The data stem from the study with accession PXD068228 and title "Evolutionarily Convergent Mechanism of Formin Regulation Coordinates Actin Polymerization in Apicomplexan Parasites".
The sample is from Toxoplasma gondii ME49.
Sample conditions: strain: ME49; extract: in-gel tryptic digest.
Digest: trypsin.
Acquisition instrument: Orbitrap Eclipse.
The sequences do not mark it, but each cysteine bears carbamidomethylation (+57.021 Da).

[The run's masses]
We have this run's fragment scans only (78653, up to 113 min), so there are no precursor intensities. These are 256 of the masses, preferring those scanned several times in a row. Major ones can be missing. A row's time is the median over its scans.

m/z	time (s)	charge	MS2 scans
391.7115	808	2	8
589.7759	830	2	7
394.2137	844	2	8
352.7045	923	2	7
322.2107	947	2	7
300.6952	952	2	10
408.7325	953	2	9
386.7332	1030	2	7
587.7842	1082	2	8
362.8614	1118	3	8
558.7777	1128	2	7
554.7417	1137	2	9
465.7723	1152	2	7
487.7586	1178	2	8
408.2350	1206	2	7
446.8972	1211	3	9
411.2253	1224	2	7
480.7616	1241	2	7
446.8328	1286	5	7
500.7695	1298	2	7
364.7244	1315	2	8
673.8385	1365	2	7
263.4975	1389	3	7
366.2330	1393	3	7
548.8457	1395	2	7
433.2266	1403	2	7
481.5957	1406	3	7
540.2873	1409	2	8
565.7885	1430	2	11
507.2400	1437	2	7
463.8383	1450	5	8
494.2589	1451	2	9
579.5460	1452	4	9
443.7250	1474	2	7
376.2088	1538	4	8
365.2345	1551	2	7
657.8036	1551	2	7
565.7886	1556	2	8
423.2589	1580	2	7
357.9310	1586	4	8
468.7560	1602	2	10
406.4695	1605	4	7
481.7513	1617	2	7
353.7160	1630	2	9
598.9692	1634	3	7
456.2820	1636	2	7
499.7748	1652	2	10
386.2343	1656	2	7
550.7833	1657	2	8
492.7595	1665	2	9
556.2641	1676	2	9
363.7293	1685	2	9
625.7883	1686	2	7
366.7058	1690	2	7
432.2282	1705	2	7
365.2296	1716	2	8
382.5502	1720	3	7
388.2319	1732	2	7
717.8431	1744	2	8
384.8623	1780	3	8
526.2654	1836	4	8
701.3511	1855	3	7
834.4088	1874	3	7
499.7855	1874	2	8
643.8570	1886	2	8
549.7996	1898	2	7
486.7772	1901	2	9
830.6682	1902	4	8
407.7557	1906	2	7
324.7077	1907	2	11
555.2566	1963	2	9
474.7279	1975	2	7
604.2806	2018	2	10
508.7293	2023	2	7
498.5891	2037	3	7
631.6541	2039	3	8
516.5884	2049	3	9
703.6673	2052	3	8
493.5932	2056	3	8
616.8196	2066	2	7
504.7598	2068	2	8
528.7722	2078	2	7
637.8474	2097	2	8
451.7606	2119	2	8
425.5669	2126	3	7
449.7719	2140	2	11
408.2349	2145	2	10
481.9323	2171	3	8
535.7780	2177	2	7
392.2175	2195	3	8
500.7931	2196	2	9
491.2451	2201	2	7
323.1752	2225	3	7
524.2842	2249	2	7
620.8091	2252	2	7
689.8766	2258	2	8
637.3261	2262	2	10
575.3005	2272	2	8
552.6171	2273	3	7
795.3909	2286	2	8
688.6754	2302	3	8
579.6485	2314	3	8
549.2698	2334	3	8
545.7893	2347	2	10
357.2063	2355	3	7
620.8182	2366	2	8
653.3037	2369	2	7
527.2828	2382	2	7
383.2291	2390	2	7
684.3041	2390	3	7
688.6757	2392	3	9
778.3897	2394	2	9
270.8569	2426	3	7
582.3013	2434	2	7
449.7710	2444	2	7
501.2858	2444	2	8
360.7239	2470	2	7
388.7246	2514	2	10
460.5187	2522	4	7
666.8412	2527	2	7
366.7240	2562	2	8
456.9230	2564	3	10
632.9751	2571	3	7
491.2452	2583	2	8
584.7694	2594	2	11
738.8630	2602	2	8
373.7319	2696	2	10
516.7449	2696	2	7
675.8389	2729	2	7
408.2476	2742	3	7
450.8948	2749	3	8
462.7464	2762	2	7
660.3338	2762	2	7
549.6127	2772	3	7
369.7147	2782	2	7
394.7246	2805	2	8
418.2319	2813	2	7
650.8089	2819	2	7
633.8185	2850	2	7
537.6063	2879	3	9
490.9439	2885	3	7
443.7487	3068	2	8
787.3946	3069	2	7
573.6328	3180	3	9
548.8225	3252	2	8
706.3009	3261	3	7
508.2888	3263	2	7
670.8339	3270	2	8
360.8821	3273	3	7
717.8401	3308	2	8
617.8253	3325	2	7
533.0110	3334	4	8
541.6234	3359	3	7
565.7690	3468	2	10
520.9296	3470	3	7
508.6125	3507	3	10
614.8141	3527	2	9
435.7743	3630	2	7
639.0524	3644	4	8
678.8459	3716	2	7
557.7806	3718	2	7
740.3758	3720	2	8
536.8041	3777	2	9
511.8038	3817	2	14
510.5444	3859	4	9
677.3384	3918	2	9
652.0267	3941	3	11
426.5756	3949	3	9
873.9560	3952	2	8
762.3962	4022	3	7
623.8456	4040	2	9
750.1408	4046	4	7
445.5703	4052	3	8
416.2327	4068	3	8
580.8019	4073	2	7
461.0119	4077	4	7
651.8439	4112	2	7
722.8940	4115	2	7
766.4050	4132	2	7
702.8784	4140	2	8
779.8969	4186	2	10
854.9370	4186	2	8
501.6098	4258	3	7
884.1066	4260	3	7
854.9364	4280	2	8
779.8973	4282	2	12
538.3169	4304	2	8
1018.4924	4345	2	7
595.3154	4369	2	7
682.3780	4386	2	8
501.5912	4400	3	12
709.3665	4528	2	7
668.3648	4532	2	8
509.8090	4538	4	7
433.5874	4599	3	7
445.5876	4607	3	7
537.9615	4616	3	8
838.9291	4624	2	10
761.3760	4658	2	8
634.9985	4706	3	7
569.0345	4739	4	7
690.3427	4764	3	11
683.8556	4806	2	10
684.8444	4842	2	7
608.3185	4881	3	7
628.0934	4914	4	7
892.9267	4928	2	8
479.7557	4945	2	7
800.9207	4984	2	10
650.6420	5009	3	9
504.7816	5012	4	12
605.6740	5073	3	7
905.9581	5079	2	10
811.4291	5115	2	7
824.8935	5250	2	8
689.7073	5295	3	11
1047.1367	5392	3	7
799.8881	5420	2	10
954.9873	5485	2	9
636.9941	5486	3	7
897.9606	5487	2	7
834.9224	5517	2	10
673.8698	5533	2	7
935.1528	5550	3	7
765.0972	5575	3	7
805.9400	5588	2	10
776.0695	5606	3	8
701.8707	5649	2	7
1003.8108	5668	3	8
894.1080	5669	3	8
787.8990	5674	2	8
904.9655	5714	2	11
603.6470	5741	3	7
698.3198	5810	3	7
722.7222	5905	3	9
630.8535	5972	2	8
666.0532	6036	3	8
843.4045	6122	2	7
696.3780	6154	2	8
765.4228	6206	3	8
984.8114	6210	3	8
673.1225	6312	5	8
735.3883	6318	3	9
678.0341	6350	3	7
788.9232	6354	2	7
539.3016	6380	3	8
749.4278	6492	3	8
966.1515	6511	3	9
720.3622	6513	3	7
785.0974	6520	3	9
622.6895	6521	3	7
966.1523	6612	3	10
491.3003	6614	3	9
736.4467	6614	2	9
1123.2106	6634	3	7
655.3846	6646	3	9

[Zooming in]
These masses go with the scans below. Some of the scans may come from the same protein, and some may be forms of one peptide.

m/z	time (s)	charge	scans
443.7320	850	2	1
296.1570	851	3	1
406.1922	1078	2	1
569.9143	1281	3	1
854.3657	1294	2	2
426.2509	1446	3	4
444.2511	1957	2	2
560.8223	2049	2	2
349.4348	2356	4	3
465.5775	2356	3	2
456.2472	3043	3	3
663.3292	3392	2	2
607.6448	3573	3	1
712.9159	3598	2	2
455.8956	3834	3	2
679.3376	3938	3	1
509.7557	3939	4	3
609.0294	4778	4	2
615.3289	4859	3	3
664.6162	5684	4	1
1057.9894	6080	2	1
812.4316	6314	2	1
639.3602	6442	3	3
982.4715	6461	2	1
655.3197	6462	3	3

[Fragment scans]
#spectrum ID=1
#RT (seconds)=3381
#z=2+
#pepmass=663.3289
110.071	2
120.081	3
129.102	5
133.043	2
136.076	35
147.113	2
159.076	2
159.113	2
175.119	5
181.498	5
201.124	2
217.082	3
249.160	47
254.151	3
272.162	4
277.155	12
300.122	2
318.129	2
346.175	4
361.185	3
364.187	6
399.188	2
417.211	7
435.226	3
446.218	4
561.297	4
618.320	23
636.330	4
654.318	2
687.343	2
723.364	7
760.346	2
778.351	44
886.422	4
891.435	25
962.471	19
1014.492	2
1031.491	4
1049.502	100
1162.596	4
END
Possible peptides:
1. YISALCGSLGER: confident, 99%
Source protein: N-acyl-phosphatidylethanolamine-hydrolyzing phospholipase D family protein (TGME49_320490, A0A125YX08)
Fragment assignments: 133.04 -> Imm-C(cam); 136.08 -> Imm-Y; 159.08 -> int(SA); 175.12 -> y1; 201.12 -> int(IS); 249.16 -> a2; 254.15 -> int(ISA-H2O); 272.16 -> int(ISA); 277.16 -> b2; 346.18 -> b3-H2O; 361.19 -> y3; 364.19 -> b3; 417.21 -> b4-H2O; 435.23 -> b4; 446.22 -> y8²⁺; 561.30 -> y5; 618.32 -> y6; 654.32 -> prec-H2O²⁺; 760.35 -> y7-H2O; 778.35 -> y7; 891.44 -> y8; 962.47 -> y9; 1031.49 -> y10-H2O; 1049.50 -> y10; 1162.60 -> y11
Apparently also in the isolation window: SETVLSQGTAQYSSLSSSR (3+, m/z 663.32): 217.08 -> b2; 318.13 -> b3; 636.33 -> y6; 723.36 -> y7; 886.42 -> y8; 1014.49 -> y9

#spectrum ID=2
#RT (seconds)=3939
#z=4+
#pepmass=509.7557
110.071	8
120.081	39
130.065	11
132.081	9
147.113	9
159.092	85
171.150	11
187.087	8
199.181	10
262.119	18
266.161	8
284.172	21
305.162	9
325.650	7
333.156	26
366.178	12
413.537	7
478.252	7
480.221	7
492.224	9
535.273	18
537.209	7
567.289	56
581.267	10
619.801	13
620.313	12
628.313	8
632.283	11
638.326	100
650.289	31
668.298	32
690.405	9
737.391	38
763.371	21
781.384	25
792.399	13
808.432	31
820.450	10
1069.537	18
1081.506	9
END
Possible peptides:
1. IDHNTSLWGGFAVAGPEHK: confident, 99%
Source protein: N-acyl-phosphatidylethanolamine-hydrolyzing phospholipase D family protein (TGME49_320490, A0A125YX08)
Fragment assignments: 110.07 -> Imm-H; 120.08 -> Imm-F; 147.11 -> y1; 159.09 -> Imm-W; 262.12 -> int(GGF); 266.16 -> y2-H2O; 284.17 -> y2; 325.65 -> b6-H2O²⁺; 333.16 -> int(GGFA); 366.18 -> b3; 478.25 -> y9²⁺; 480.22 -> b4; 535.27 -> y11²⁺; 567.29 -> y5; 581.27 -> b5; 619.80 -> y12-NH3²⁺; 620.31 -> y6-H2O; 628.31 -> y12²⁺; 638.33 -> y6; 650.29 -> b6-H2O; 668.30 -> b6; 737.39 -> y7; 763.37 -> b7-H2O; 781.38 -> b7; 808.43 -> y8; 1069.54 -> y11; 1081.51 -> b10

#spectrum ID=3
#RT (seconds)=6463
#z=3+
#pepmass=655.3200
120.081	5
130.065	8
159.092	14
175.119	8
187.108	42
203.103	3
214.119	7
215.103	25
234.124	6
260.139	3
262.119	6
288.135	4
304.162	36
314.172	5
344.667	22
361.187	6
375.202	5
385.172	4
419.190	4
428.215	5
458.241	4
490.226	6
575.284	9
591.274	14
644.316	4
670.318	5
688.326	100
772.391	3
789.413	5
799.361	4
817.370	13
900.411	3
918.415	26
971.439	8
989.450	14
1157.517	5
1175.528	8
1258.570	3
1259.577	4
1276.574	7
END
Possible peptides:
1. DVVNFLTWATEPTADER: confident, 99%
Source protein: Cytochrome c1, heme protein (TGME49_246540, A0A125YTU2)
Fragment assignments: 120.08 -> Imm-F; 159.09 -> Imm-W; 175.12 -> y1; 187.11 -> a2; 214.12 -> int(VN); 215.10 -> b2; 234.12 -> int(NF-CO); 260.14 -> int(TW-CO); 262.12 -> int(NF); 288.14 -> int(TW); 304.16 -> y2; 314.17 -> b3; 344.67 -> y6²⁺; 361.19 -> int(VNF); 375.20 -> int(NFL); 385.17 -> int(PTAD); 419.19 -> y3; 428.22 -> b4; 490.23 -> y4; 575.28 -> b5; 591.27 -> y5; 670.32 -> y6-H2O; 688.33 -> y6; 772.39 -> b7-NH3; 789.41 -> b7; 799.36 -> y7-H2O; 817.37 -> y7; 900.41 -> y8-H2O; 918.42 -> y8; 971.44 -> y9-H2O; 989.45 -> y9; 1157.52 -> y10-H2O; 1175.53 -> y10; 1258.57 -> y11-H2O; 1259.58 -> y11-H2O isotope; 1276.57 -> y11

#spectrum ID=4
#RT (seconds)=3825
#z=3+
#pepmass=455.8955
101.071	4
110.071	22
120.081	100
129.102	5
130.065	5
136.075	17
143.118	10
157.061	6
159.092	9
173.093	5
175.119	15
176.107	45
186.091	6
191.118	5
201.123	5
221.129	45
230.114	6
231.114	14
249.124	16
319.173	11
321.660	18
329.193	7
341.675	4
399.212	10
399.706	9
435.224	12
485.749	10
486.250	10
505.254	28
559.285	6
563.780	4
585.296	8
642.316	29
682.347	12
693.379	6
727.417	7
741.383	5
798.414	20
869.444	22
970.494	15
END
Possible peptides:
1. FTFTAGVHWSGR: confident, 99%
Source protein: N-acyl-phosphatidylethanolamine-hydrolyzing phospholipase D family protein (TGME49_320490, A0A125YX08)
Fragment assignments: 110.07 -> Imm-H; 120.08 -> Imm-F; 159.09 -> Imm-W; 173.09 -> int(TA); 175.12 -> y1; 221.13 -> a2; 230.11 -> int(TAG); 231.11 -> b2-H2O; 249.12 -> b2; 319.17 -> y3; 321.66 -> y5²⁺; 399.71 -> y7²⁺; 435.22 -> y8²⁺; 485.75 -> y9²⁺; 486.25 -> y9²⁺ isotope; 505.25 -> y4; 559.29 -> y10²⁺; 642.32 -> y5; 741.38 -> y6; 798.41 -> y7; 869.44 -> y8; 970.49 -> y9

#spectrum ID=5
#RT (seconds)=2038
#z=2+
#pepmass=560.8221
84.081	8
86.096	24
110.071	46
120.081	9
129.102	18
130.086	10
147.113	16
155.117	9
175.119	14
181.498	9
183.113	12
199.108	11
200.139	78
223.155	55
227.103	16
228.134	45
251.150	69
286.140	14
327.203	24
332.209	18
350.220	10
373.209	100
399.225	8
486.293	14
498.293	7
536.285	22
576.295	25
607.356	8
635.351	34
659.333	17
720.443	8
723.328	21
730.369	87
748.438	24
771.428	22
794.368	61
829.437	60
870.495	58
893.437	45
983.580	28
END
Possible peptides:
1. HLVGEVLPEK: confident, 99%
Source protein: Cytochrome c1, heme protein (TGME49_246540, A0A125YTU2)
Fragment assignments: 84.08 -> Imm-K-NH3; 86.10 -> Imm-L/I; 110.07 -> Imm-H; 129.10 -> y1-H2O; 130.09 -> y1-NH3; 147.11 -> y1; 199.11 -> int(PE-CO); 223.16 -> a2; 227.10 -> int(PE); 251.15 -> b2; 286.14 -> int(VGE); 332.21 -> b3-H2O; 350.22 -> b3; 373.21 -> y3; 399.23 -> int(LVGE); 486.29 -> y4; 536.29 -> b5; 607.36 -> a6; 635.35 -> b6; 720.44 -> a7; 748.44 -> b7; 771.43 -> y7; 870.50 -> y8; 983.58 -> y9

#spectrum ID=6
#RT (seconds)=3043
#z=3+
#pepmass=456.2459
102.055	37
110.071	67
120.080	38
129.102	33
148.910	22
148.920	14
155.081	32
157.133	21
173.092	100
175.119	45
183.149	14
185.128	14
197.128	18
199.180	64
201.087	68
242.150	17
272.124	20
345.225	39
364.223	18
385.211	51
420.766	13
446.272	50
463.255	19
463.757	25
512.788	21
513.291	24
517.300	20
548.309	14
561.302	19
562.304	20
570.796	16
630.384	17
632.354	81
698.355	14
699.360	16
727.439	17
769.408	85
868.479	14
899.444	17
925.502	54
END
Possible peptides:
1. AEAAVGVHWGTLR: confident, 99%
Source protein: N-acyl-phosphatidylethanolamine-hydrolyzing phospholipase D family protein (TGME49_320490, A0A125YX08)
Fragment assignments: 102.06 -> Imm-E; 110.07 -> Imm-H; 173.09 -> a2; 175.12 -> y1; 201.09 -> b2; 242.15 -> int(AAV); 272.12 -> b3; 385.21 -> y6²⁺; 446.27 -> y4; 463.26 -> y8²⁺; 512.79 -> y9²⁺; 513.29 -> y9²⁺ isotope; 548.31 -> y10²⁺; 632.35 -> y5; 769.41 -> y6; 868.48 -> y7; 925.50 -> y8

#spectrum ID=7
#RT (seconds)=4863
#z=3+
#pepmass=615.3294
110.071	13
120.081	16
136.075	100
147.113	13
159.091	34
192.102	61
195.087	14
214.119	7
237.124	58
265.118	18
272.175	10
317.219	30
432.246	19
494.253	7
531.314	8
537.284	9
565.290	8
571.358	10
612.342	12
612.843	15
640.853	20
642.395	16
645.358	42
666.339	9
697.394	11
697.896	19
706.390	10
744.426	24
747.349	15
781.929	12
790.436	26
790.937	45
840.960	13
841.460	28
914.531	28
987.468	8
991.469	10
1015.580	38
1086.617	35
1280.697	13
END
Possible peptides:
1. YTWLGHATGLVNVDGLK: confident, 99%
Source protein: N-acyl-phosphatidylethanolamine-hydrolyzing phospholipase D family protein (TGME49_320490, A0A125YX08)
Fragment assignments: 110.07 -> Imm-H; 136.08 -> Imm-Y; 147.11 -> y1; 159.09 -> Imm-W; 195.09 -> int(GH); 214.12 -> int(VN); 237.12 -> a2; 265.12 -> b2; 317.22 -> y3; 432.25 -> y4; 494.25 -> int(WLGH); 531.31 -> y5; 612.34 -> y12²⁺; 612.84 -> y12²⁺ isotope; 640.85 -> y13²⁺; 645.36 -> y6; 697.39 -> y14²⁺; 697.90 -> y14²⁺ isotope; 744.43 -> y7; 790.44 -> y15²⁺; 790.94 -> y15²⁺ isotope; 840.96 -> y16²⁺; 914.53 -> y9; 987.47 -> b9; 1015.58 -> y10; 1086.62 -> y11; 1280.70 -> y13

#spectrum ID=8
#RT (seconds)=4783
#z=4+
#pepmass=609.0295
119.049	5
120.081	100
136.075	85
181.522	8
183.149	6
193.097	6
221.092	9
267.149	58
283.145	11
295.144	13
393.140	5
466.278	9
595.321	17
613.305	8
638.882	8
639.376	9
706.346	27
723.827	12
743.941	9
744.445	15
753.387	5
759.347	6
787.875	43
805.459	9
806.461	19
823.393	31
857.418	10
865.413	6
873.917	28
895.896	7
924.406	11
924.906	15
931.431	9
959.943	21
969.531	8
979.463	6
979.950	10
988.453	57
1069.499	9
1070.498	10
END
Possible peptides:
1. FFYGGDTAYWRPDFDEYRK: confident, 99%
Source protein: N-acyl-phosphatidylethanolamine-hydrolyzing phospholipase D family protein (TGME49_320490, A0A125YX08)
Fragment assignments: 120.08 -> Imm-F; 136.08 -> Imm-Y; 193.10 -> int(YG-CO); 221.09 -> int(YG); 267.15 -> a2; 295.14 -> b2; 393.14 -> int(YGGD); 466.28 -> y3; 595.32 -> y4; 613.31 -> y9²⁺; 706.35 -> y10²⁺; 787.88 -> y11²⁺; 823.39 -> y12²⁺; 857.42 -> y6; 873.92 -> y13²⁺; 931.43 -> y14²⁺; 959.94 -> y15²⁺; 988.45 -> y16²⁺; 1069.50 -> y8; 1070.50 -> y8 isotope

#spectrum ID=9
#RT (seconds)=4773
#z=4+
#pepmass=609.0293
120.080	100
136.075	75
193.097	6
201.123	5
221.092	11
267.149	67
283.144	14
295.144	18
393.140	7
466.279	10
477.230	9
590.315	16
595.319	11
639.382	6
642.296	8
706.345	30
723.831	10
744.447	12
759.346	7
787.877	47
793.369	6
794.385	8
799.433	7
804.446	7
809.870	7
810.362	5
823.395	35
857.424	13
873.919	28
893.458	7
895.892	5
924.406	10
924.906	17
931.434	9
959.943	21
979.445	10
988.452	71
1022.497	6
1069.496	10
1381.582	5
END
The same precursor as scan 8 and at about the same time. The peaks in common include that scan's y8, y10²⁺, y11²⁺, y12²⁺, y13²⁺, y14²⁺, y15²⁺ and y16²⁺.
Possible peptides:
1. FFYGGDTAYWRPDFDEYRK: confident, 99%
Source protein: N-acyl-phosphatidylethanolamine-hydrolyzing phospholipase D family protein (TGME49_320490, A0A125YX08)
Fragment assignments: 120.08 -> Imm-F; 136.08 -> Imm-Y; 193.10 -> int(YG-CO); 221.09 -> int(YG); 267.15 -> a2; 295.14 -> b2; 393.14 -> int(YGGD); 466.28 -> y3; 595.32 -> y4; 706.35 -> y10²⁺; 787.88 -> y11²⁺; 823.40 -> y12²⁺; 857.42 -> y6; 873.92 -> y13²⁺; 931.43 -> y14²⁺; 959.94 -> y15²⁺; 979.45 -> y16-H2O²⁺; 988.45 -> y16²⁺; 1069.50 -> y8

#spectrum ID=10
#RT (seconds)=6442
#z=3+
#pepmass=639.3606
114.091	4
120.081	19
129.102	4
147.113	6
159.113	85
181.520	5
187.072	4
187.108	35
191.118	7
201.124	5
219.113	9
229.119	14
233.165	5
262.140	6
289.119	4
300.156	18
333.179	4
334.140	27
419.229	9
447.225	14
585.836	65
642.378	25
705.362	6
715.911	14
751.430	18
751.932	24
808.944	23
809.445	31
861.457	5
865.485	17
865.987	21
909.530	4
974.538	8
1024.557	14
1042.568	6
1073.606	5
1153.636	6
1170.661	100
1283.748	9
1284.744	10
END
Possible peptides:
1. SVLDAFLPVLRPQFADK: confident, 99%
Source protein: N-acyl-phosphatidylethanolamine-hydrolyzing phospholipase D family protein (TGME49_320490, A0A125YX08)
Fragment assignments: 120.08 -> Imm-F; 129.10 -> y1-H2O; 147.11 -> y1; 159.11 -> a2; 187.07 -> int(DA); 187.11 -> b2; 191.12 -> int(AF-CO); 201.12 -> int(LD-CO); 219.11 -> int(AF); 229.12 -> int(LD); 262.14 -> y2; 300.16 -> int(LDA); 333.18 -> y3; 334.14 -> int(DAF); 447.23 -> int(LDAF); 585.84 -> y10²⁺; 642.38 -> y11²⁺; 705.36 -> y6; 715.91 -> y12²⁺; 751.43 -> y13²⁺; 751.93 -> y13²⁺ isotope; 808.94 -> y14²⁺; 809.45 -> y14²⁺ isotope; 861.46 -> y7; 865.49 -> y15²⁺; 865.99 -> y15²⁺ isotope; 974.54 -> y8; 1073.61 -> y9; 1153.64 -> y10-NH3; 1170.66 -> y10; 1283.75 -> y11; 1284.74 -> y11 isotope

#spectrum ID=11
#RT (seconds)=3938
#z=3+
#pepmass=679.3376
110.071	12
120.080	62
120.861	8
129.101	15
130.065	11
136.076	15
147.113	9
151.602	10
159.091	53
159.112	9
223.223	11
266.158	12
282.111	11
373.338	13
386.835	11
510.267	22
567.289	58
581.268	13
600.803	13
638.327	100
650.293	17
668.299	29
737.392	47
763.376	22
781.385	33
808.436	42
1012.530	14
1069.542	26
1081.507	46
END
Same neutral mass as scan 2, at another charge and at about the same time. Shared peaks include scan 2's b7, b10, y1, y5, y6, y7, y8 and y11.
Possible peptides:
1. IDHNTSLWGGFAVAGPEHK: confident, 99%
Source protein: N-acyl-phosphatidylethanolamine-hydrolyzing phospholipase D family protein (TGME49_320490, A0A125YX08)
Fragment assignments: 110.07 -> Imm-H; 120.08 -> Imm-F; 129.10 -> y1-H2O; 147.11 -> y1; 159.09 -> Imm-W; 510.27 -> y4; 567.29 -> y5; 581.27 -> b5; 638.33 -> y6; 650.29 -> b6-H2O; 668.30 -> b6; 737.39 -> y7; 763.38 -> b7-H2O; 781.39 -> b7; 808.44 -> y8; 1012.53 -> y10; 1069.54 -> y11; 1081.51 -> b10

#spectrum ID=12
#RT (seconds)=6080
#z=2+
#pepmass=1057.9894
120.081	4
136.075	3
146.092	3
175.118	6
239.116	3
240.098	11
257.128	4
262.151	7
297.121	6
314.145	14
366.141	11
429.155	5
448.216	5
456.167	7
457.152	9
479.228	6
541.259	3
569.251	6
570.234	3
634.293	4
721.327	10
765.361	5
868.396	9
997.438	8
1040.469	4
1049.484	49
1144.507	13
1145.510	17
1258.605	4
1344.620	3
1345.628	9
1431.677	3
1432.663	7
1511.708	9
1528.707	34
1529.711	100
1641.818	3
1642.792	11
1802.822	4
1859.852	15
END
Possible peptides:
1. QQGCLPSSIFEFSWGESR: confident, 99%
Source protein: N-acyl-phosphatidylethanolamine-hydrolyzing phospholipase D family protein (TGME49_320490, A0A125YX08)
Fragment assignments: 120.08 -> Imm-F; 175.12 -> y1; 239.12 -> b2-H2O; 240.10 -> b2-NH3; 257.13 -> b2; 262.15 -> y2; 297.12 -> b3-NH3; 314.15 -> b3; 448.22 -> y4; 456.17 -> b4-H2O; 457.15 -> b4-NH3; 569.25 -> b5-H2O; 570.23 -> b5-NH3; 634.29 -> y5; 721.33 -> y6; 868.40 -> y7; 997.44 -> y8; 1144.51 -> y9; 1145.51 -> y9 isotope; 1344.62 -> y11; 1528.71 -> y13

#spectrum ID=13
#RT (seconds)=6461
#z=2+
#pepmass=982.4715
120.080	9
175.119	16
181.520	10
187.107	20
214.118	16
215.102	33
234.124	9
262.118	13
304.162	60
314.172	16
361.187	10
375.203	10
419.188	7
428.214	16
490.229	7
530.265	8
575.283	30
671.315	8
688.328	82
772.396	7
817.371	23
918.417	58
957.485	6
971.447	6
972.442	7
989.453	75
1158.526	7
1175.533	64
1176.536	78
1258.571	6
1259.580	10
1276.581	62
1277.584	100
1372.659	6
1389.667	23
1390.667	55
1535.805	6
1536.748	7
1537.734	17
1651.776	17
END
The same neutral mass as scan 3, in a different charge state and at about the same time. Recurring here: scan 3's y3, y4, y6, y7, y8, y9, y10 and y11.
Possible peptides:
1. DVVNFLTWATEPTADER: confident, 99%
Source protein: Cytochrome c1, heme protein (TGME49_246540, A0A125YTU2)
Fragment assignments: 120.08 -> Imm-F; 175.12 -> y1; 187.11 -> a2; 214.12 -> int(VN); 215.10 -> b2; 234.12 -> int(NF-CO); 262.12 -> int(NF); 304.16 -> y2; 314.17 -> b3; 361.19 -> int(VNF); 375.20 -> int(NFL); 419.19 -> y3; 428.21 -> b4; 490.23 -> y4; 575.28 -> b5; 688.33 -> y6; 817.37 -> y7; 918.42 -> y8; 957.49 -> b8-H2O; 971.45 -> y9-H2O; 972.44 -> y9-H2O isotope; 989.45 -> y9; 1175.53 -> y10; 1176.54 -> y10 isotope; 1258.57 -> y11-H2O; 1276.58 -> y11; 1389.67 -> y12

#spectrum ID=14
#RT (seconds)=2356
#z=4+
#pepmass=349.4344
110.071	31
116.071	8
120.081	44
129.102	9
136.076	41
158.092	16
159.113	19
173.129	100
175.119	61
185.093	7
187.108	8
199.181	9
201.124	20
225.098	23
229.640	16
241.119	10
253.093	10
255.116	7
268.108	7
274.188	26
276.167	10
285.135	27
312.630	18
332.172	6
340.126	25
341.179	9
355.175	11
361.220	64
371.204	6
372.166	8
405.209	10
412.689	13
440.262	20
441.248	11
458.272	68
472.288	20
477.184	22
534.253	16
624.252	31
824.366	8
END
Possible peptides:
1. SLFHSHDIPSVR: confident, 99%
Source protein: Cytochrome c1, heme protein (TGME49_246540, A0A125YTU2)
Fragment assignments: 110.07 -> Imm-H; 120.08 -> Imm-F; 158.09 -> y1-NH3; 159.11 -> int(SV-CO); 173.13 -> a2; 175.12 -> y1; 185.09 -> int(PS); 187.11 -> int(SV); 201.12 -> b2; 225.10 -> int(HS); 229.64 -> y4²⁺; 253.09 -> int(HD); 274.19 -> y2; 285.14 -> int(FH); 340.13 -> int(SHD); 355.18 -> b6²⁺; 361.22 -> y3; 372.17 -> int(FHS); 412.69 -> b7²⁺; 440.26 -> y4-H2O; 441.25 -> y4-NH3; 458.27 -> y4; 477.18 -> int(HSHD); 824.37 -> b7

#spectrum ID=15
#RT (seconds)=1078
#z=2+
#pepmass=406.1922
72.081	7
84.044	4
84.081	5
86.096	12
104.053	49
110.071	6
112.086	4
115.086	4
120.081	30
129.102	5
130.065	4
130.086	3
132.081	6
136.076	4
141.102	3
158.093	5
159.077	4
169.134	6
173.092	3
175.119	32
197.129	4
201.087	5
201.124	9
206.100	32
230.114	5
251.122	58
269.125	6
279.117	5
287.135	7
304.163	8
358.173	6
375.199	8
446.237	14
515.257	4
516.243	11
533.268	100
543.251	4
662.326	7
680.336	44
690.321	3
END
Possible peptides:
1. MFSAAER: confident, 99%
Source protein: N-acyl-phosphatidylethanolamine-hydrolyzing phospholipase D family protein (TGME49_320490, A0A125YX08)
Fragment assignments: 84.04 -> Imm-E-H2O; 104.05 -> Imm-M; 112.09 -> Imm-R-NH3; 120.08 -> Imm-F; 158.09 -> y1-NH3; 159.08 -> int(SA); 173.09 -> int(AE-CO); 175.12 -> y1; 201.09 -> int(AE); 230.11 -> int(SAA); 251.12 -> a2; 279.12 -> b2; 287.14 -> y2-NH3; 304.16 -> y2; 358.17 -> y3-NH3; 375.20 -> y3; 446.24 -> y4; 515.26 -> y5-H2O; 516.24 -> y5-NH3; 533.27 -> y5; 662.33 -> y6-H2O; 680.34 -> y6

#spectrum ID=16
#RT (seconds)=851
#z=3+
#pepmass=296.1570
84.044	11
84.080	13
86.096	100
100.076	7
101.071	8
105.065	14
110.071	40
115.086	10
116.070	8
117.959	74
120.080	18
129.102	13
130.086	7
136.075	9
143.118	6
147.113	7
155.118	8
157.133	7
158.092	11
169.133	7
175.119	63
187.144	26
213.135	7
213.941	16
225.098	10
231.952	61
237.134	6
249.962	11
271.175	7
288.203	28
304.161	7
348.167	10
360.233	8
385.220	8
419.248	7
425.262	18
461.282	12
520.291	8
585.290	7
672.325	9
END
Possible peptides:
1. TLSCHLR: confident, 99%
Source protein: N-acyl-phosphatidylethanolamine-hydrolyzing phospholipase D family protein (TGME49_320490, A0A125YX08)
Fragment assignments: 86.10 -> Imm-L/I; 110.07 -> Imm-H; 158.09 -> y1-NH3; 175.12 -> y1; 187.14 -> a2; 213.14 -> y3²⁺; 271.18 -> y2-NH3; 288.20 -> y2; 425.26 -> y3; 585.29 -> y4; 672.33 -> y5

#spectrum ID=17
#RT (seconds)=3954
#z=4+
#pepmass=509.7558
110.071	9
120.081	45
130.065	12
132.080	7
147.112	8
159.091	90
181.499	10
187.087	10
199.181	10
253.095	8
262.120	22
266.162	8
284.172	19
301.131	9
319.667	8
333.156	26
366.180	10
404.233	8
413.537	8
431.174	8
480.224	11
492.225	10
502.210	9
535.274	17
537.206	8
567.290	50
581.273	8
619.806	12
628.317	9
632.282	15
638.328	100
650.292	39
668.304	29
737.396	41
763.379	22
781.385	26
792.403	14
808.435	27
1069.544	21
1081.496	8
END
The same precursor as scan 2 and at about the same time. Shared peaks include that scan's y2, y5, y6, y7, y8, y11, y11²⁺ and y12²⁺.
Possible peptides:
1. IDHNTSLWGGFAVAGPEHK: confident, 99%
Source protein: N-acyl-phosphatidylethanolamine-hydrolyzing phospholipase D family protein (TGME49_320490, A0A125YX08)
Fragment assignments: 110.07 -> Imm-H; 120.08 -> Imm-F; 147.11 -> y1; 159.09 -> Imm-W; 253.10 -> int(DH); 262.12 -> int(GGF); 266.16 -> y2-H2O; 284.17 -> y2; 301.13 -> int(WGG); 319.67 -> y6²⁺; 333.16 -> int(GGFA); 366.18 -> b3; 480.22 -> b4; 535.27 -> y11²⁺; 567.29 -> y5; 581.27 -> b5; 619.81 -> y12-NH3²⁺; 628.32 -> y12²⁺; 638.33 -> y6; 650.29 -> b6-H2O; 668.30 -> b6; 737.40 -> y7; 763.38 -> b7-H2O; 781.39 -> b7; 808.44 -> y8; 1069.54 -> y11

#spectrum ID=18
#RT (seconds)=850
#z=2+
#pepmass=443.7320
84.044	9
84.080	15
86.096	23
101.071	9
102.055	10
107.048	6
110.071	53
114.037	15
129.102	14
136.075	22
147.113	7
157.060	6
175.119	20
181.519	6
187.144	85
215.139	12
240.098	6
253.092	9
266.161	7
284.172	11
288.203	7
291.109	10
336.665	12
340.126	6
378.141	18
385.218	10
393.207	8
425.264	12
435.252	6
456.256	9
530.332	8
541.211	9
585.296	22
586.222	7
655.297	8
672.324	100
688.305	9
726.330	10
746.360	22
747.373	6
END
The same neutral mass as scan 16, in a different charge state and at about the same time. Recurring here: scan 16's y1, y2, y3, y4 and y5.
Possible peptides:
1. TLSCHLR: confident, 99%
Source protein: N-acyl-phosphatidylethanolamine-hydrolyzing phospholipase D family protein (TGME49_320490, A0A125YX08)
Fragment assignments: 86.10 -> Imm-L/I; 110.07 -> Imm-H; 175.12 -> y1; 187.14 -> a2; 215.14 -> b2; 288.20 -> y2; 336.67 -> y5²⁺; 393.21 -> y6²⁺; 425.26 -> y3; 585.30 -> y4; 655.30 -> y5-NH3; 672.32 -> y5

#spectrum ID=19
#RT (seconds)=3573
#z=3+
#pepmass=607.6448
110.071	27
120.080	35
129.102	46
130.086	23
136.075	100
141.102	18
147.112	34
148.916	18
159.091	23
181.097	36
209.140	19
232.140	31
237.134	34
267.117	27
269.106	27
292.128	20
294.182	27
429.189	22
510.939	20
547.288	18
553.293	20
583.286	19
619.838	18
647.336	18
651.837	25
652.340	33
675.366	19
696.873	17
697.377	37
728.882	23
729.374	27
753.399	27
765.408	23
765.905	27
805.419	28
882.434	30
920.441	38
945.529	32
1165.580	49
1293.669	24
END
Possible peptides:
1. YQHVKPWETVQMFK: confident, 99%
Source protein: N-acyl-phosphatidylethanolamine-hydrolyzing phospholipase D family protein (TGME49_320490, A0A125YX08)
Fragment assignments: 110.07 -> Imm-H; 120.08 -> Imm-F; 129.10 -> y1-H2O; 130.09 -> y1-NH3; 136.08 -> Imm-Y; 147.11 -> y1; 159.09 -> Imm-W; 209.14 -> int(HV-CO); 237.13 -> int(HV); 292.13 -> b2; 294.18 -> y2; 429.19 -> b3; 583.29 -> y9²⁺; 647.34 -> y10²⁺; 652.34 -> y5; 696.87 -> y11²⁺; 753.40 -> b6; 765.41 -> y12²⁺; 765.91 -> y12²⁺ isotope; 882.43 -> y7; 1165.58 -> y9; 1293.67 -> y10

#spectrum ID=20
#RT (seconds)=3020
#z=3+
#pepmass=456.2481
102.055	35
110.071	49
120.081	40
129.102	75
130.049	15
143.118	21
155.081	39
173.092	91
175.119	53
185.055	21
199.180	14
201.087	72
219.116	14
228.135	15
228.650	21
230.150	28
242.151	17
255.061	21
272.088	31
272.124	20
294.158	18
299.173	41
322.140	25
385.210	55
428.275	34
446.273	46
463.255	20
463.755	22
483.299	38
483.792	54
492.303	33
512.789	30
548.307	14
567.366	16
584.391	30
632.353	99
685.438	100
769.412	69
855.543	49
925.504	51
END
The same precursor as scan 6 and at about the same time. Recurring here: scan 6's y4, y5, y6, y6²⁺, y8, y8²⁺, y9²⁺ and y10²⁺.
Possible peptides:
1. AEAAVGVHWGTLR: confident, 99%
Source protein: N-acyl-phosphatidylethanolamine-hydrolyzing phospholipase D family protein (TGME49_320490, A0A125YX08)
Fragment assignments: 102.06 -> Imm-E; 110.07 -> Imm-H; 173.09 -> a2; 175.12 -> y1; 201.09 -> b2; 228.14 -> int(AVG); 242.15 -> int(AAV); 272.12 -> b3; 294.16 -> int(GVH); 299.17 -> int(AAVG); 385.21 -> y6²⁺; 446.27 -> y4; 463.26 -> y8²⁺; 463.76 -> y8²⁺ isotope; 512.79 -> y9²⁺; 548.31 -> y10²⁺; 632.35 -> y5; 769.41 -> y6; 925.50 -> y8

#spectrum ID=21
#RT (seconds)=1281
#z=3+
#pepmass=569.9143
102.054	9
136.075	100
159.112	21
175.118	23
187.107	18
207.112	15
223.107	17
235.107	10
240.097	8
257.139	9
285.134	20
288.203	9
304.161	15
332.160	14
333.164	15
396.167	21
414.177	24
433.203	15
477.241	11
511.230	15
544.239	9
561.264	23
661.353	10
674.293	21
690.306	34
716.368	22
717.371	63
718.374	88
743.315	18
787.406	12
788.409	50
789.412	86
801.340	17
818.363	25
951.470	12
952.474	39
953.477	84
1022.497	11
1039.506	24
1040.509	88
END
Possible peptides:
1. HFEPYSEQEQEER: confident, 99%
Source protein: Cytochrome c1, heme protein (TGME49_246540, A0A125YTU2)
Fragment assignments: 102.05 -> Imm-E; 136.08 -> Imm-Y; 175.12 -> y1; 257.14 -> a2; 285.13 -> b2; 304.16 -> y2; 396.17 -> b3-H2O; 414.18 -> b3; 433.20 -> y3; 511.23 -> b4; 544.24 -> y4-NH3; 561.26 -> y4; 674.29 -> b5; 690.31 -> y5; 743.32 -> b6-H2O; 801.34 -> y6-NH3; 818.36 -> y6

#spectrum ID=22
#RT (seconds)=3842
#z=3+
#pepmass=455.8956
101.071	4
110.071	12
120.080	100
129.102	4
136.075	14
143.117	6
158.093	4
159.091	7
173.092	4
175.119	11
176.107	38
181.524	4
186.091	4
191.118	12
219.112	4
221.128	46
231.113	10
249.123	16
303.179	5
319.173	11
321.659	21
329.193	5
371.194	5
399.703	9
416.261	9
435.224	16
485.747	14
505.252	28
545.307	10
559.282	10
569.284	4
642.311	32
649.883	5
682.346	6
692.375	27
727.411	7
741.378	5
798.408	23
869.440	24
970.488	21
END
Same precursor as scan 4 and at about the same time. Shared peaks include that scan's y6, y7, y7²⁺, y8, y8²⁺, y9, y9²⁺ and y10²⁺.
Possible peptides:
1. FTFTAGVHWSGR: confident, 99%
Source protein: N-acyl-phosphatidylethanolamine-hydrolyzing phospholipase D family protein (TGME49_320490, A0A125YX08)
Fragment assignments: 110.07 -> Imm-H; 120.08 -> Imm-F; 158.09 -> y1-NH3; 159.09 -> Imm-W; 173.09 -> int(TA); 175.12 -> y1; 221.13 -> a2; 231.11 -> b2-H2O; 249.12 -> b2; 319.17 -> y3; 321.66 -> y5²⁺; 371.19 -> y6²⁺; 399.70 -> y7²⁺; 435.22 -> y8²⁺; 485.75 -> y9²⁺; 505.25 -> y4; 559.28 -> y10²⁺; 642.31 -> y5; 741.38 -> y6; 798.41 -> y7; 869.44 -> y8; 970.49 -> y9

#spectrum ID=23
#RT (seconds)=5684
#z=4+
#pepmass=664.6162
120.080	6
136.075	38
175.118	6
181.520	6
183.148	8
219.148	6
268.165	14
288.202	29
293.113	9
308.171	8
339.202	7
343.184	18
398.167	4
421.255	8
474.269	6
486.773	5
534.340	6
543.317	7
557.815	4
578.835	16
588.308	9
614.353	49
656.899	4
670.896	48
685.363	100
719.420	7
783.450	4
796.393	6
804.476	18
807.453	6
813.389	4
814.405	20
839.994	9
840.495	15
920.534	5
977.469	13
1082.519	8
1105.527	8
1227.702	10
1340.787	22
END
Possible peptides:
1. IGHILGPFHLAALPIGAYEPNADLR: confident, 99%
Source protein: N-acyl-phosphatidylethanolamine-hydrolyzing phospholipase D family protein (TGME49_320490, A0A125YX08)
Fragment assignments: 120.08 -> Imm-F; 136.08 -> Imm-Y; 175.12 -> y1; 268.17 -> int(LGP); 288.20 -> y2; 293.11 -> int(YE); 308.17 -> b3; 339.20 -> int(PIGA); 343.18 -> y6²⁺; 398.17 -> int(PNAD); 421.26 -> b4; 474.27 -> y4; 486.77 -> b9²⁺; 534.34 -> b5; 543.32 -> b10²⁺; 578.84 -> b11²⁺; 588.31 -> y5; 614.35 -> b12²⁺; 670.90 -> b13²⁺; 685.36 -> y6; 719.42 -> b14²⁺; 796.39 -> y7-H2O; 804.48 -> b16²⁺; 814.41 -> y7; 839.99 -> b17²⁺; 840.50 -> b17²⁺ isotope; 977.47 -> y8; 1105.53 -> y10; 1227.70 -> b12; 1340.79 -> b13

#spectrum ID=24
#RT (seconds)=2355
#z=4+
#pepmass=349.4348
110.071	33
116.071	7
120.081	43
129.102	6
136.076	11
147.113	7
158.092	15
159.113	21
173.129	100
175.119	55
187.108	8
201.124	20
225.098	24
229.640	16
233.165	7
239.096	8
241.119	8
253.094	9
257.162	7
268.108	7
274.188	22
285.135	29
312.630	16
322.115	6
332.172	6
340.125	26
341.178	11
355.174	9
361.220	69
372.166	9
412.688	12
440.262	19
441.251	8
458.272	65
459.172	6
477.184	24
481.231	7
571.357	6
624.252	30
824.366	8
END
The same precursor as scan 14 and at about the same time. Shared peaks include scan 14's b6²⁺, b7, b7²⁺, y1, y2, y3, y4 and y4²⁺.
Possible peptides:
1. SLFHSHDIPSVR: confident, 99%
Source protein: Cytochrome c1, heme protein (TGME49_246540, A0A125YTU2)
Fragment assignments: 110.07 -> Imm-H; 120.08 -> Imm-F; 158.09 -> y1-NH3; 159.11 -> int(SV-CO); 173.13 -> a2; 175.12 -> y1; 187.11 -> int(SV); 201.12 -> b2; 225.10 -> int(HS); 229.64 -> y4²⁺; 253.09 -> int(HD); 257.16 -> y2-NH3; 274.19 -> y2; 285.14 -> int(FH); 322.12 -> int(SHD-H2O); 340.13 -> int(SHD); 355.17 -> b6²⁺; 361.22 -> y3; 372.17 -> int(FHS); 412.69 -> b7²⁺; 440.26 -> y4-H2O; 441.25 -> y4-NH3; 458.27 -> y4; 477.18 -> int(HSHD); 571.36 -> y5; 824.37 -> b7

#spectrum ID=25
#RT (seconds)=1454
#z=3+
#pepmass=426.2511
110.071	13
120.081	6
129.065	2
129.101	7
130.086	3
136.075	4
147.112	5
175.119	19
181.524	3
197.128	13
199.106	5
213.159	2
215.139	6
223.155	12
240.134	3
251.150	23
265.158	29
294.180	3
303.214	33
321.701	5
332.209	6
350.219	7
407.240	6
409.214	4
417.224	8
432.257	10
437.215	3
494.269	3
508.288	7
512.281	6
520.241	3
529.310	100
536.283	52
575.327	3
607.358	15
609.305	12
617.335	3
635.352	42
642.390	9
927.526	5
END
Against scan 5, the neutral mass is about 156.10 Da heavier. Shared peaks include scan 5's b2, b3, b5 and b6. Shifted by that mass: scan 5's y1 to 303.21 (y2 here), y3 to 529.31 (y4 here), y4 to 642.39 (y5 here), y7 to 927.53 (y8 here).
Possible peptides:
1. HLVGEVLPEKR: confident, 99%
Source protein: Cytochrome c1, heme protein (TGME49_246540, A0A125YTU2)
Fragment assignments: 110.07 -> Imm-H; 175.12 -> y1; 213.16 -> int(LV); 223.16 -> a2; 251.15 -> b2; 265.16 -> y4²⁺; 303.21 -> y2; 321.70 -> y5²⁺; 332.21 -> b3-H2O; 350.22 -> b3; 407.24 -> b4; 432.26 -> y3; 508.29 -> a5; 512.28 -> y4-NH3; 529.31 -> y4; 536.28 -> b5; 607.36 -> a6; 617.34 -> b6-H2O; 635.35 -> b6; 642.39 -> y5; 927.53 -> y8

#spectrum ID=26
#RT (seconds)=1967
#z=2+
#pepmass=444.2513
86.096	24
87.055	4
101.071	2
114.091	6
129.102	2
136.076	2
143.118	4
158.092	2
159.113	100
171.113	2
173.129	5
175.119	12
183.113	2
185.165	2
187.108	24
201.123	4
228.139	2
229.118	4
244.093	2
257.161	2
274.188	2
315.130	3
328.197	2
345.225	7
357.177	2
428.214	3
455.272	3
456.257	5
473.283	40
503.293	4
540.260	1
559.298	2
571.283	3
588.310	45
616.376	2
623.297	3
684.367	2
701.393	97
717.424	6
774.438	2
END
Possible peptides:
1. SVLDQAVR: confident, 99%
Source protein: N-acyl-phosphatidylethanolamine-hydrolyzing phospholipase D family protein (TGME49_320490, A0A125YX08)
Fragment assignments: 86.10 -> Imm-L/I; 101.07 -> Imm-Q; 143.12 -> int(AV-CO); 158.09 -> y1-NH3; 159.11 -> a2; 171.11 -> int(AV); 175.12 -> y1; 187.11 -> b2; 201.12 -> int(LD-CO); 229.12 -> int(LD); 244.09 -> int(DQ); 257.16 -> y2-NH3; 274.19 -> y2; 315.13 -> int(DQA); 328.20 -> y3-NH3; 345.23 -> y3; 357.18 -> int(LDQ); 428.21 -> int(LDQA); 455.27 -> y4-H2O; 456.26 -> y4-NH3; 473.28 -> y4; 571.28 -> y5-NH3; 588.31 -> y5; 684.37 -> y6-NH3; 701.39 -> y6

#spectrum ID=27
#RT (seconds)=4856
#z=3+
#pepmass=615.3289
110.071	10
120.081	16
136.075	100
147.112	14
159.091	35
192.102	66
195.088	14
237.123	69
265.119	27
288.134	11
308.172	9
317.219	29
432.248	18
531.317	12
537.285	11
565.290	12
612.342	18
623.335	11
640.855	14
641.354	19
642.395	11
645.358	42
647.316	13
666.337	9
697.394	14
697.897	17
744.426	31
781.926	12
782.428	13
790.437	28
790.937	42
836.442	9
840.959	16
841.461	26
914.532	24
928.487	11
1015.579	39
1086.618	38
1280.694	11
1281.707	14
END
The same precursor as scan 7 and at about the same time. Shared peaks include that scan's y10, y11, y12²⁺, y13, y13²⁺, y14²⁺, y15²⁺ and y16²⁺.
Possible peptides:
1. YTWLGHATGLVNVDGLK: confident, 99%
Source protein: N-acyl-phosphatidylethanolamine-hydrolyzing phospholipase D family protein (TGME49_320490, A0A125YX08)
Fragment assignments: 110.07 -> Imm-H; 136.08 -> Imm-Y; 147.11 -> y1; 159.09 -> Imm-W; 195.09 -> int(GH); 237.12 -> a2; 265.12 -> b2; 288.13 -> int(TW); 308.17 -> int(LGH); 317.22 -> y3; 432.25 -> y4; 531.32 -> y5; 612.34 -> y12²⁺; 640.86 -> y13²⁺; 641.35 -> y13²⁺ isotope; 645.36 -> y6; 697.39 -> y14²⁺; 697.90 -> y14²⁺ isotope; 744.43 -> y7; 781.93 -> y15-NH3²⁺; 782.43 -> y15-NH3²⁺ isotope; 790.44 -> y15²⁺; 790.94 -> y15²⁺ isotope; 840.96 -> y16²⁺; 841.46 -> y16²⁺ isotope; 914.53 -> y9; 1015.58 -> y10; 1086.62 -> y11; 1280.69 -> y13; 1281.71 -> y13 isotope

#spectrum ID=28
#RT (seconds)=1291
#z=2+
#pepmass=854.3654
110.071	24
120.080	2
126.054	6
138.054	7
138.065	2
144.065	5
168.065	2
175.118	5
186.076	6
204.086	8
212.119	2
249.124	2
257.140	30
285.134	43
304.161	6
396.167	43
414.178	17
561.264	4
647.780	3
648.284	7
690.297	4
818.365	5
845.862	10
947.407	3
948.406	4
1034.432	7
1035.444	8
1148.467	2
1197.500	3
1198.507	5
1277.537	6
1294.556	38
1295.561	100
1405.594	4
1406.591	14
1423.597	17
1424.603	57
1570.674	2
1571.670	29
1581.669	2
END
The same neutral mass as scan 21, in a different charge state and at about the same time. Shared peaks include that scan's b2, b3, y1, y2, y4 and y6.
Possible peptides:
1. HFEPYSEQEQEER: confident, 99%
Source protein: Cytochrome c1, heme protein (TGME49_246540, A0A125YTU2)
Fragment assignments: 110.07 -> Imm-H; 120.08 -> Imm-F; 175.12 -> y1; 257.14 -> a2; 285.13 -> b2; 304.16 -> y2; 396.17 -> b3-H2O; 414.18 -> b3; 561.26 -> y4; 647.78 -> y10²⁺; 818.37 -> y6; 845.86 -> prec-NH3²⁺; 947.41 -> y7; 1034.43 -> y8; 1035.44 -> y8 isotope; 1197.50 -> y9; 1277.54 -> y10-NH3; 1294.56 -> y10; 1405.59 -> y11-H2O; 1423.60 -> y11; 1570.67 -> y12

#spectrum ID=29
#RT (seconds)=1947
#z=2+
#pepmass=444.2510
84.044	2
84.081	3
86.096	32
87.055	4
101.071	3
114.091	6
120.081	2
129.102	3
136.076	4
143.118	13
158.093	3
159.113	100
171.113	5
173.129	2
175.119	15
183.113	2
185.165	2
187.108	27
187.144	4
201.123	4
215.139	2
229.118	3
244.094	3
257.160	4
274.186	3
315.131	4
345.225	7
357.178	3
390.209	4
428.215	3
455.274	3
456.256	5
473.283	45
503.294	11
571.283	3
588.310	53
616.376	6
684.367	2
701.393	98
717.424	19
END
The same precursor as scan 26 and at about the same time. Shared peaks include scan 26's b2, y1, y2, y3, y4, y5 and y6.
Possible peptides:
1. SVLDQAVR: confident, 99%
Source protein: N-acyl-phosphatidylethanolamine-hydrolyzing phospholipase D family protein (TGME49_320490, A0A125YX08)
Fragment assignments: 84.04 -> Imm-Q-NH3; 86.10 -> Imm-L/I; 101.07 -> Imm-Q; 143.12 -> int(AV-CO); 158.09 -> y1-NH3; 159.11 -> a2; 171.11 -> int(AV); 175.12 -> y1; 187.11 -> b2; 201.12 -> int(LD-CO); 229.12 -> int(LD); 244.09 -> int(DQ); 257.16 -> y2-NH3; 274.19 -> y2; 315.13 -> int(DQA); 345.23 -> y3; 357.18 -> int(LDQ); 428.22 -> int(LDQA); 455.27 -> y4-H2O; 456.26 -> y4-NH3; 473.28 -> y4; 571.28 -> y5-NH3; 588.31 -> y5; 684.37 -> y6-NH3; 701.39 -> y6

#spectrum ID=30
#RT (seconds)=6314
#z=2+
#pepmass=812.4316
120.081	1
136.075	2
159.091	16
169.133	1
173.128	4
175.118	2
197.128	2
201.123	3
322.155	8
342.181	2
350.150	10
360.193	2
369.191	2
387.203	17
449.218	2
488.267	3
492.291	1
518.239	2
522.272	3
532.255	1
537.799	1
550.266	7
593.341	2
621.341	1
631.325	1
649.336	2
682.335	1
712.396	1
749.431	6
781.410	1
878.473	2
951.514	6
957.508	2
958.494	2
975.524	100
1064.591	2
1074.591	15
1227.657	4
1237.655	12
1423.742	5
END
Possible peptides:
1. SIWYVPEGVTGFLR: confident, 99%
Source protein: N-acyl-phosphatidylethanolamine-hydrolyzing phospholipase D family protein (TGME49_320490, A0A125YX08)
Fragment assignments: 120.08 -> Imm-F; 136.08 -> Imm-Y; 159.09 -> Imm-W; 169.13 -> int(VP-CO); 173.13 -> a2; 175.12 -> y1; 197.13 -> int(VP); 201.12 -> b2; 322.16 -> int(WY-CO); 350.15 -> int(WY); 360.19 -> int(YVP); 369.19 -> b3-H2O; 387.20 -> b3; 449.22 -> int(WYV); 488.27 -> y9²⁺; 492.29 -> y4; 522.27 -> a4; 532.26 -> b4-H2O; 537.80 -> y10²⁺; 550.27 -> b4; 593.34 -> y5; 621.34 -> a5; 631.33 -> b5-H2O; 649.34 -> b5; 749.43 -> y7; 878.47 -> y8; 957.51 -> y9-H2O; 958.49 -> y9-NH3; 975.52 -> y9; 1074.59 -> y10; 1237.66 -> y11; 1423.74 -> y12

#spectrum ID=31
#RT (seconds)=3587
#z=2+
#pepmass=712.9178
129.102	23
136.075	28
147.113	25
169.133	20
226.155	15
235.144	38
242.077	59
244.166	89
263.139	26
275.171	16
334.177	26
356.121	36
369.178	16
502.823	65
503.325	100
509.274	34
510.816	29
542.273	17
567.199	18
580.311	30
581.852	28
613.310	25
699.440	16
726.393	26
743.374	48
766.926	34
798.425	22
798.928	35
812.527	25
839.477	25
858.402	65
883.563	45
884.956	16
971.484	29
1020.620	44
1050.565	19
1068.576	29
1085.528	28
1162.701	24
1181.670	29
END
Possible peptides:
1. YVAAHALLTQLPK: confident, 99%
Source protein: N-acyl-phosphatidylethanolamine-hydrolyzing phospholipase D family protein (TGME49_320490, A0A125YX08)
Fragment assignments: 129.10 -> y1-H2O; 136.08 -> Imm-Y; 147.11 -> y1; 226.16 -> y2-H2O; 235.14 -> a2; 244.17 -> y2; 263.14 -> b2; 334.18 -> b3; 510.82 -> y9²⁺; 542.27 -> b5; 581.85 -> y11²⁺; 613.31 -> b6; 699.44 -> y6; 726.39 -> b7; 812.53 -> y7; 839.48 -> b8; 883.56 -> y8; 1020.62 -> y9; 1050.57 -> b10-H2O; 1068.58 -> b10; 1162.70 -> y11; 1181.67 -> b11

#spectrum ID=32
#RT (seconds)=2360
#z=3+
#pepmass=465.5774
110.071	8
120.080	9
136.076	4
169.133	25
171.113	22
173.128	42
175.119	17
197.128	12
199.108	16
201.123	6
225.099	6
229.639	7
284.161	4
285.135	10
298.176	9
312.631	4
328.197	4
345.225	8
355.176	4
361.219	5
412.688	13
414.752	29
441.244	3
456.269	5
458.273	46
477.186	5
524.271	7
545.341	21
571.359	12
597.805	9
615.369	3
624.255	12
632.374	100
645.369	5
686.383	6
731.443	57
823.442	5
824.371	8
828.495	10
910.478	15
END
The same neutral mass as scan 24, at another charge and at about the same time. Recurring here: that scan's b6²⁺, b7, b7²⁺, y1, y3, y4, y4²⁺ and y5.
Possible peptides:
1. SLFHSHDIPSVR: confident, 99%
Source protein: Cytochrome c1, heme protein (TGME49_246540, A0A125YTU2)
Fragment assignments: 110.07 -> Imm-H; 120.08 -> Imm-F; 173.13 -> a2; 175.12 -> y1; 201.12 -> b2; 229.64 -> y4²⁺; 284.16 -> int(PSV); 355.18 -> b6²⁺; 361.22 -> y3; 412.69 -> b7²⁺; 441.24 -> y4-NH3; 458.27 -> y4; 477.19 -> int(HSHD); 524.27 -> y9²⁺; 571.36 -> y5; 597.81 -> y10²⁺; 686.38 -> y6; 823.44 -> y7; 824.37 -> b7; 910.48 -> y8
Apparently also in the isolation window: TPVSSLGIR (2+, m/z 465.27): 199.11 -> b2; 298.18 -> b3; 345.23 -> y3; 545.34 -> y5; 632.37 -> y6; 731.44 -> y7; 828.50 -> y8

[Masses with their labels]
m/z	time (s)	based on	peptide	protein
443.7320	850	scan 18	TLSCHLR	N-acyl-phosphatidylethanolamine-hydrolyzing phospholipase D family protein (A0A125YX08)
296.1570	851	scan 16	TLSCHLR	N-acyl-phosphatidylethanolamine-hydrolyzing phospholipase D family protein (A0A125YX08)
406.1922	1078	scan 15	MFSAAER	N-acyl-phosphatidylethanolamine-hydrolyzing phospholipase D family protein (A0A125YX08)
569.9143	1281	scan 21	HFEPYSEQEQEER	Cytochrome c1, heme protein (A0A125YTU2)
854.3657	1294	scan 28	HFEPYSEQEQEER	Cytochrome c1, heme protein (A0A125YTU2)
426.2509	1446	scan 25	HLVGEVLPEKR	Cytochrome c1, heme protein (A0A125YTU2)
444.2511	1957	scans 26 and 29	SVLDQAVR	N-acyl-phosphatidylethanolamine-hydrolyzing phospholipase D family protein (A0A125YX08)
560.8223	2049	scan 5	HLVGEVLPEK	Cytochrome c1, heme protein (A0A125YTU2)
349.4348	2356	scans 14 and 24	SLFHSHDIPSVR	Cytochrome c1, heme protein (A0A125YTU2)
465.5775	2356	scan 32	SLFHSHDIPSVR	Cytochrome c1, heme protein (A0A125YTU2)
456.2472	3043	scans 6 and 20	AEAAVGVHWGTLR	N-acyl-phosphatidylethanolamine-hydrolyzing phospholipase D family protein (A0A125YX08)
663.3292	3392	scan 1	YISALCGSLGER	N-acyl-phosphatidylethanolamine-hydrolyzing phospholipase D family protein (A0A125YX08)
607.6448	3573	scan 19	YQHVKPWETVQMFK	N-acyl-phosphatidylethanolamine-hydrolyzing phospholipase D family protein (A0A125YX08)
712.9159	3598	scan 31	YVAAHALLTQLPK	N-acyl-phosphatidylethanolamine-hydrolyzing phospholipase D family protein (A0A125YX08)
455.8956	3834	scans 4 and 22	FTFTAGVHWSGR	N-acyl-phosphatidylethanolamine-hydrolyzing phospholipase D family protein (A0A125YX08)
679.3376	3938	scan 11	IDHNTSLWGGFAVAGPEHK	N-acyl-phosphatidylethanolamine-hydrolyzing phospholipase D family protein (A0A125YX08)
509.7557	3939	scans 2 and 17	IDHNTSLWGGFAVAGPEHK	N-acyl-phosphatidylethanolamine-hydrolyzing phospholipase D family protein (A0A125YX08)
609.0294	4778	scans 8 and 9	FFYGGDTAYWRPDFDEYRK	N-acyl-phosphatidylethanolamine-hydrolyzing phospholipase D family protein (A0A125YX08)
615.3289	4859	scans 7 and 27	YTWLGHATGLVNVDGLK	N-acyl-phosphatidylethanolamine-hydrolyzing phospholipase D family protein (A0A125YX08)
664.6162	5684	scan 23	IGHILGPFHLAALPIGAYEPNADLR	N-acyl-phosphatidylethanolamine-hydrolyzing phospholipase D family protein (A0A125YX08)
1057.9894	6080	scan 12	QQGCLPSSIFEFSWGESR	N-acyl-phosphatidylethanolamine-hydrolyzing phospholipase D family protein (A0A125YX08)
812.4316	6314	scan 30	SIWYVPEGVTGFLR	N-acyl-phosphatidylethanolamine-hydrolyzing phospholipase D family protein (A0A125YX08)
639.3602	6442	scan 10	SVLDAFLPVLRPQFADK	N-acyl-phosphatidylethanolamine-hydrolyzing phospholipase D family protein (A0A125YX08)
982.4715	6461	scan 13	DVVNFLTWATEPTADER	Cytochrome c1, heme protein (A0A125YTU2)
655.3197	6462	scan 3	DVVNFLTWATEPTADER	Cytochrome c1, heme protein (A0A125YTU2)

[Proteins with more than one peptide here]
- Scans 1, 2, 4, 6, 7, 8, 9, 10, 11, 12, 15, 16, 17, 18, 19, 20, 22, 23, 26, 27, 29, 30 and 31: 15 peptides of N-acyl-phosphatidylethanolamine-hydrolyzing phospholipase D family protein (TGME49_320490, A0A125YX08). These scans cover residues 371-378, 398-404, 433-449, 466-482, 507-518, 565-603, 626-637, 642-718, 722-734 and 769-781 of its 1134 residues.
- Scans 3, 5, 13, 14, 21, 24, 25, 28 and 32: 5 peptides of Cytochrome c1, heme protein (TGME49_246540, A0A125YTU2). These scans cover residues 108-120, 171-182, 205-215 and 340-356 of its 398 residues.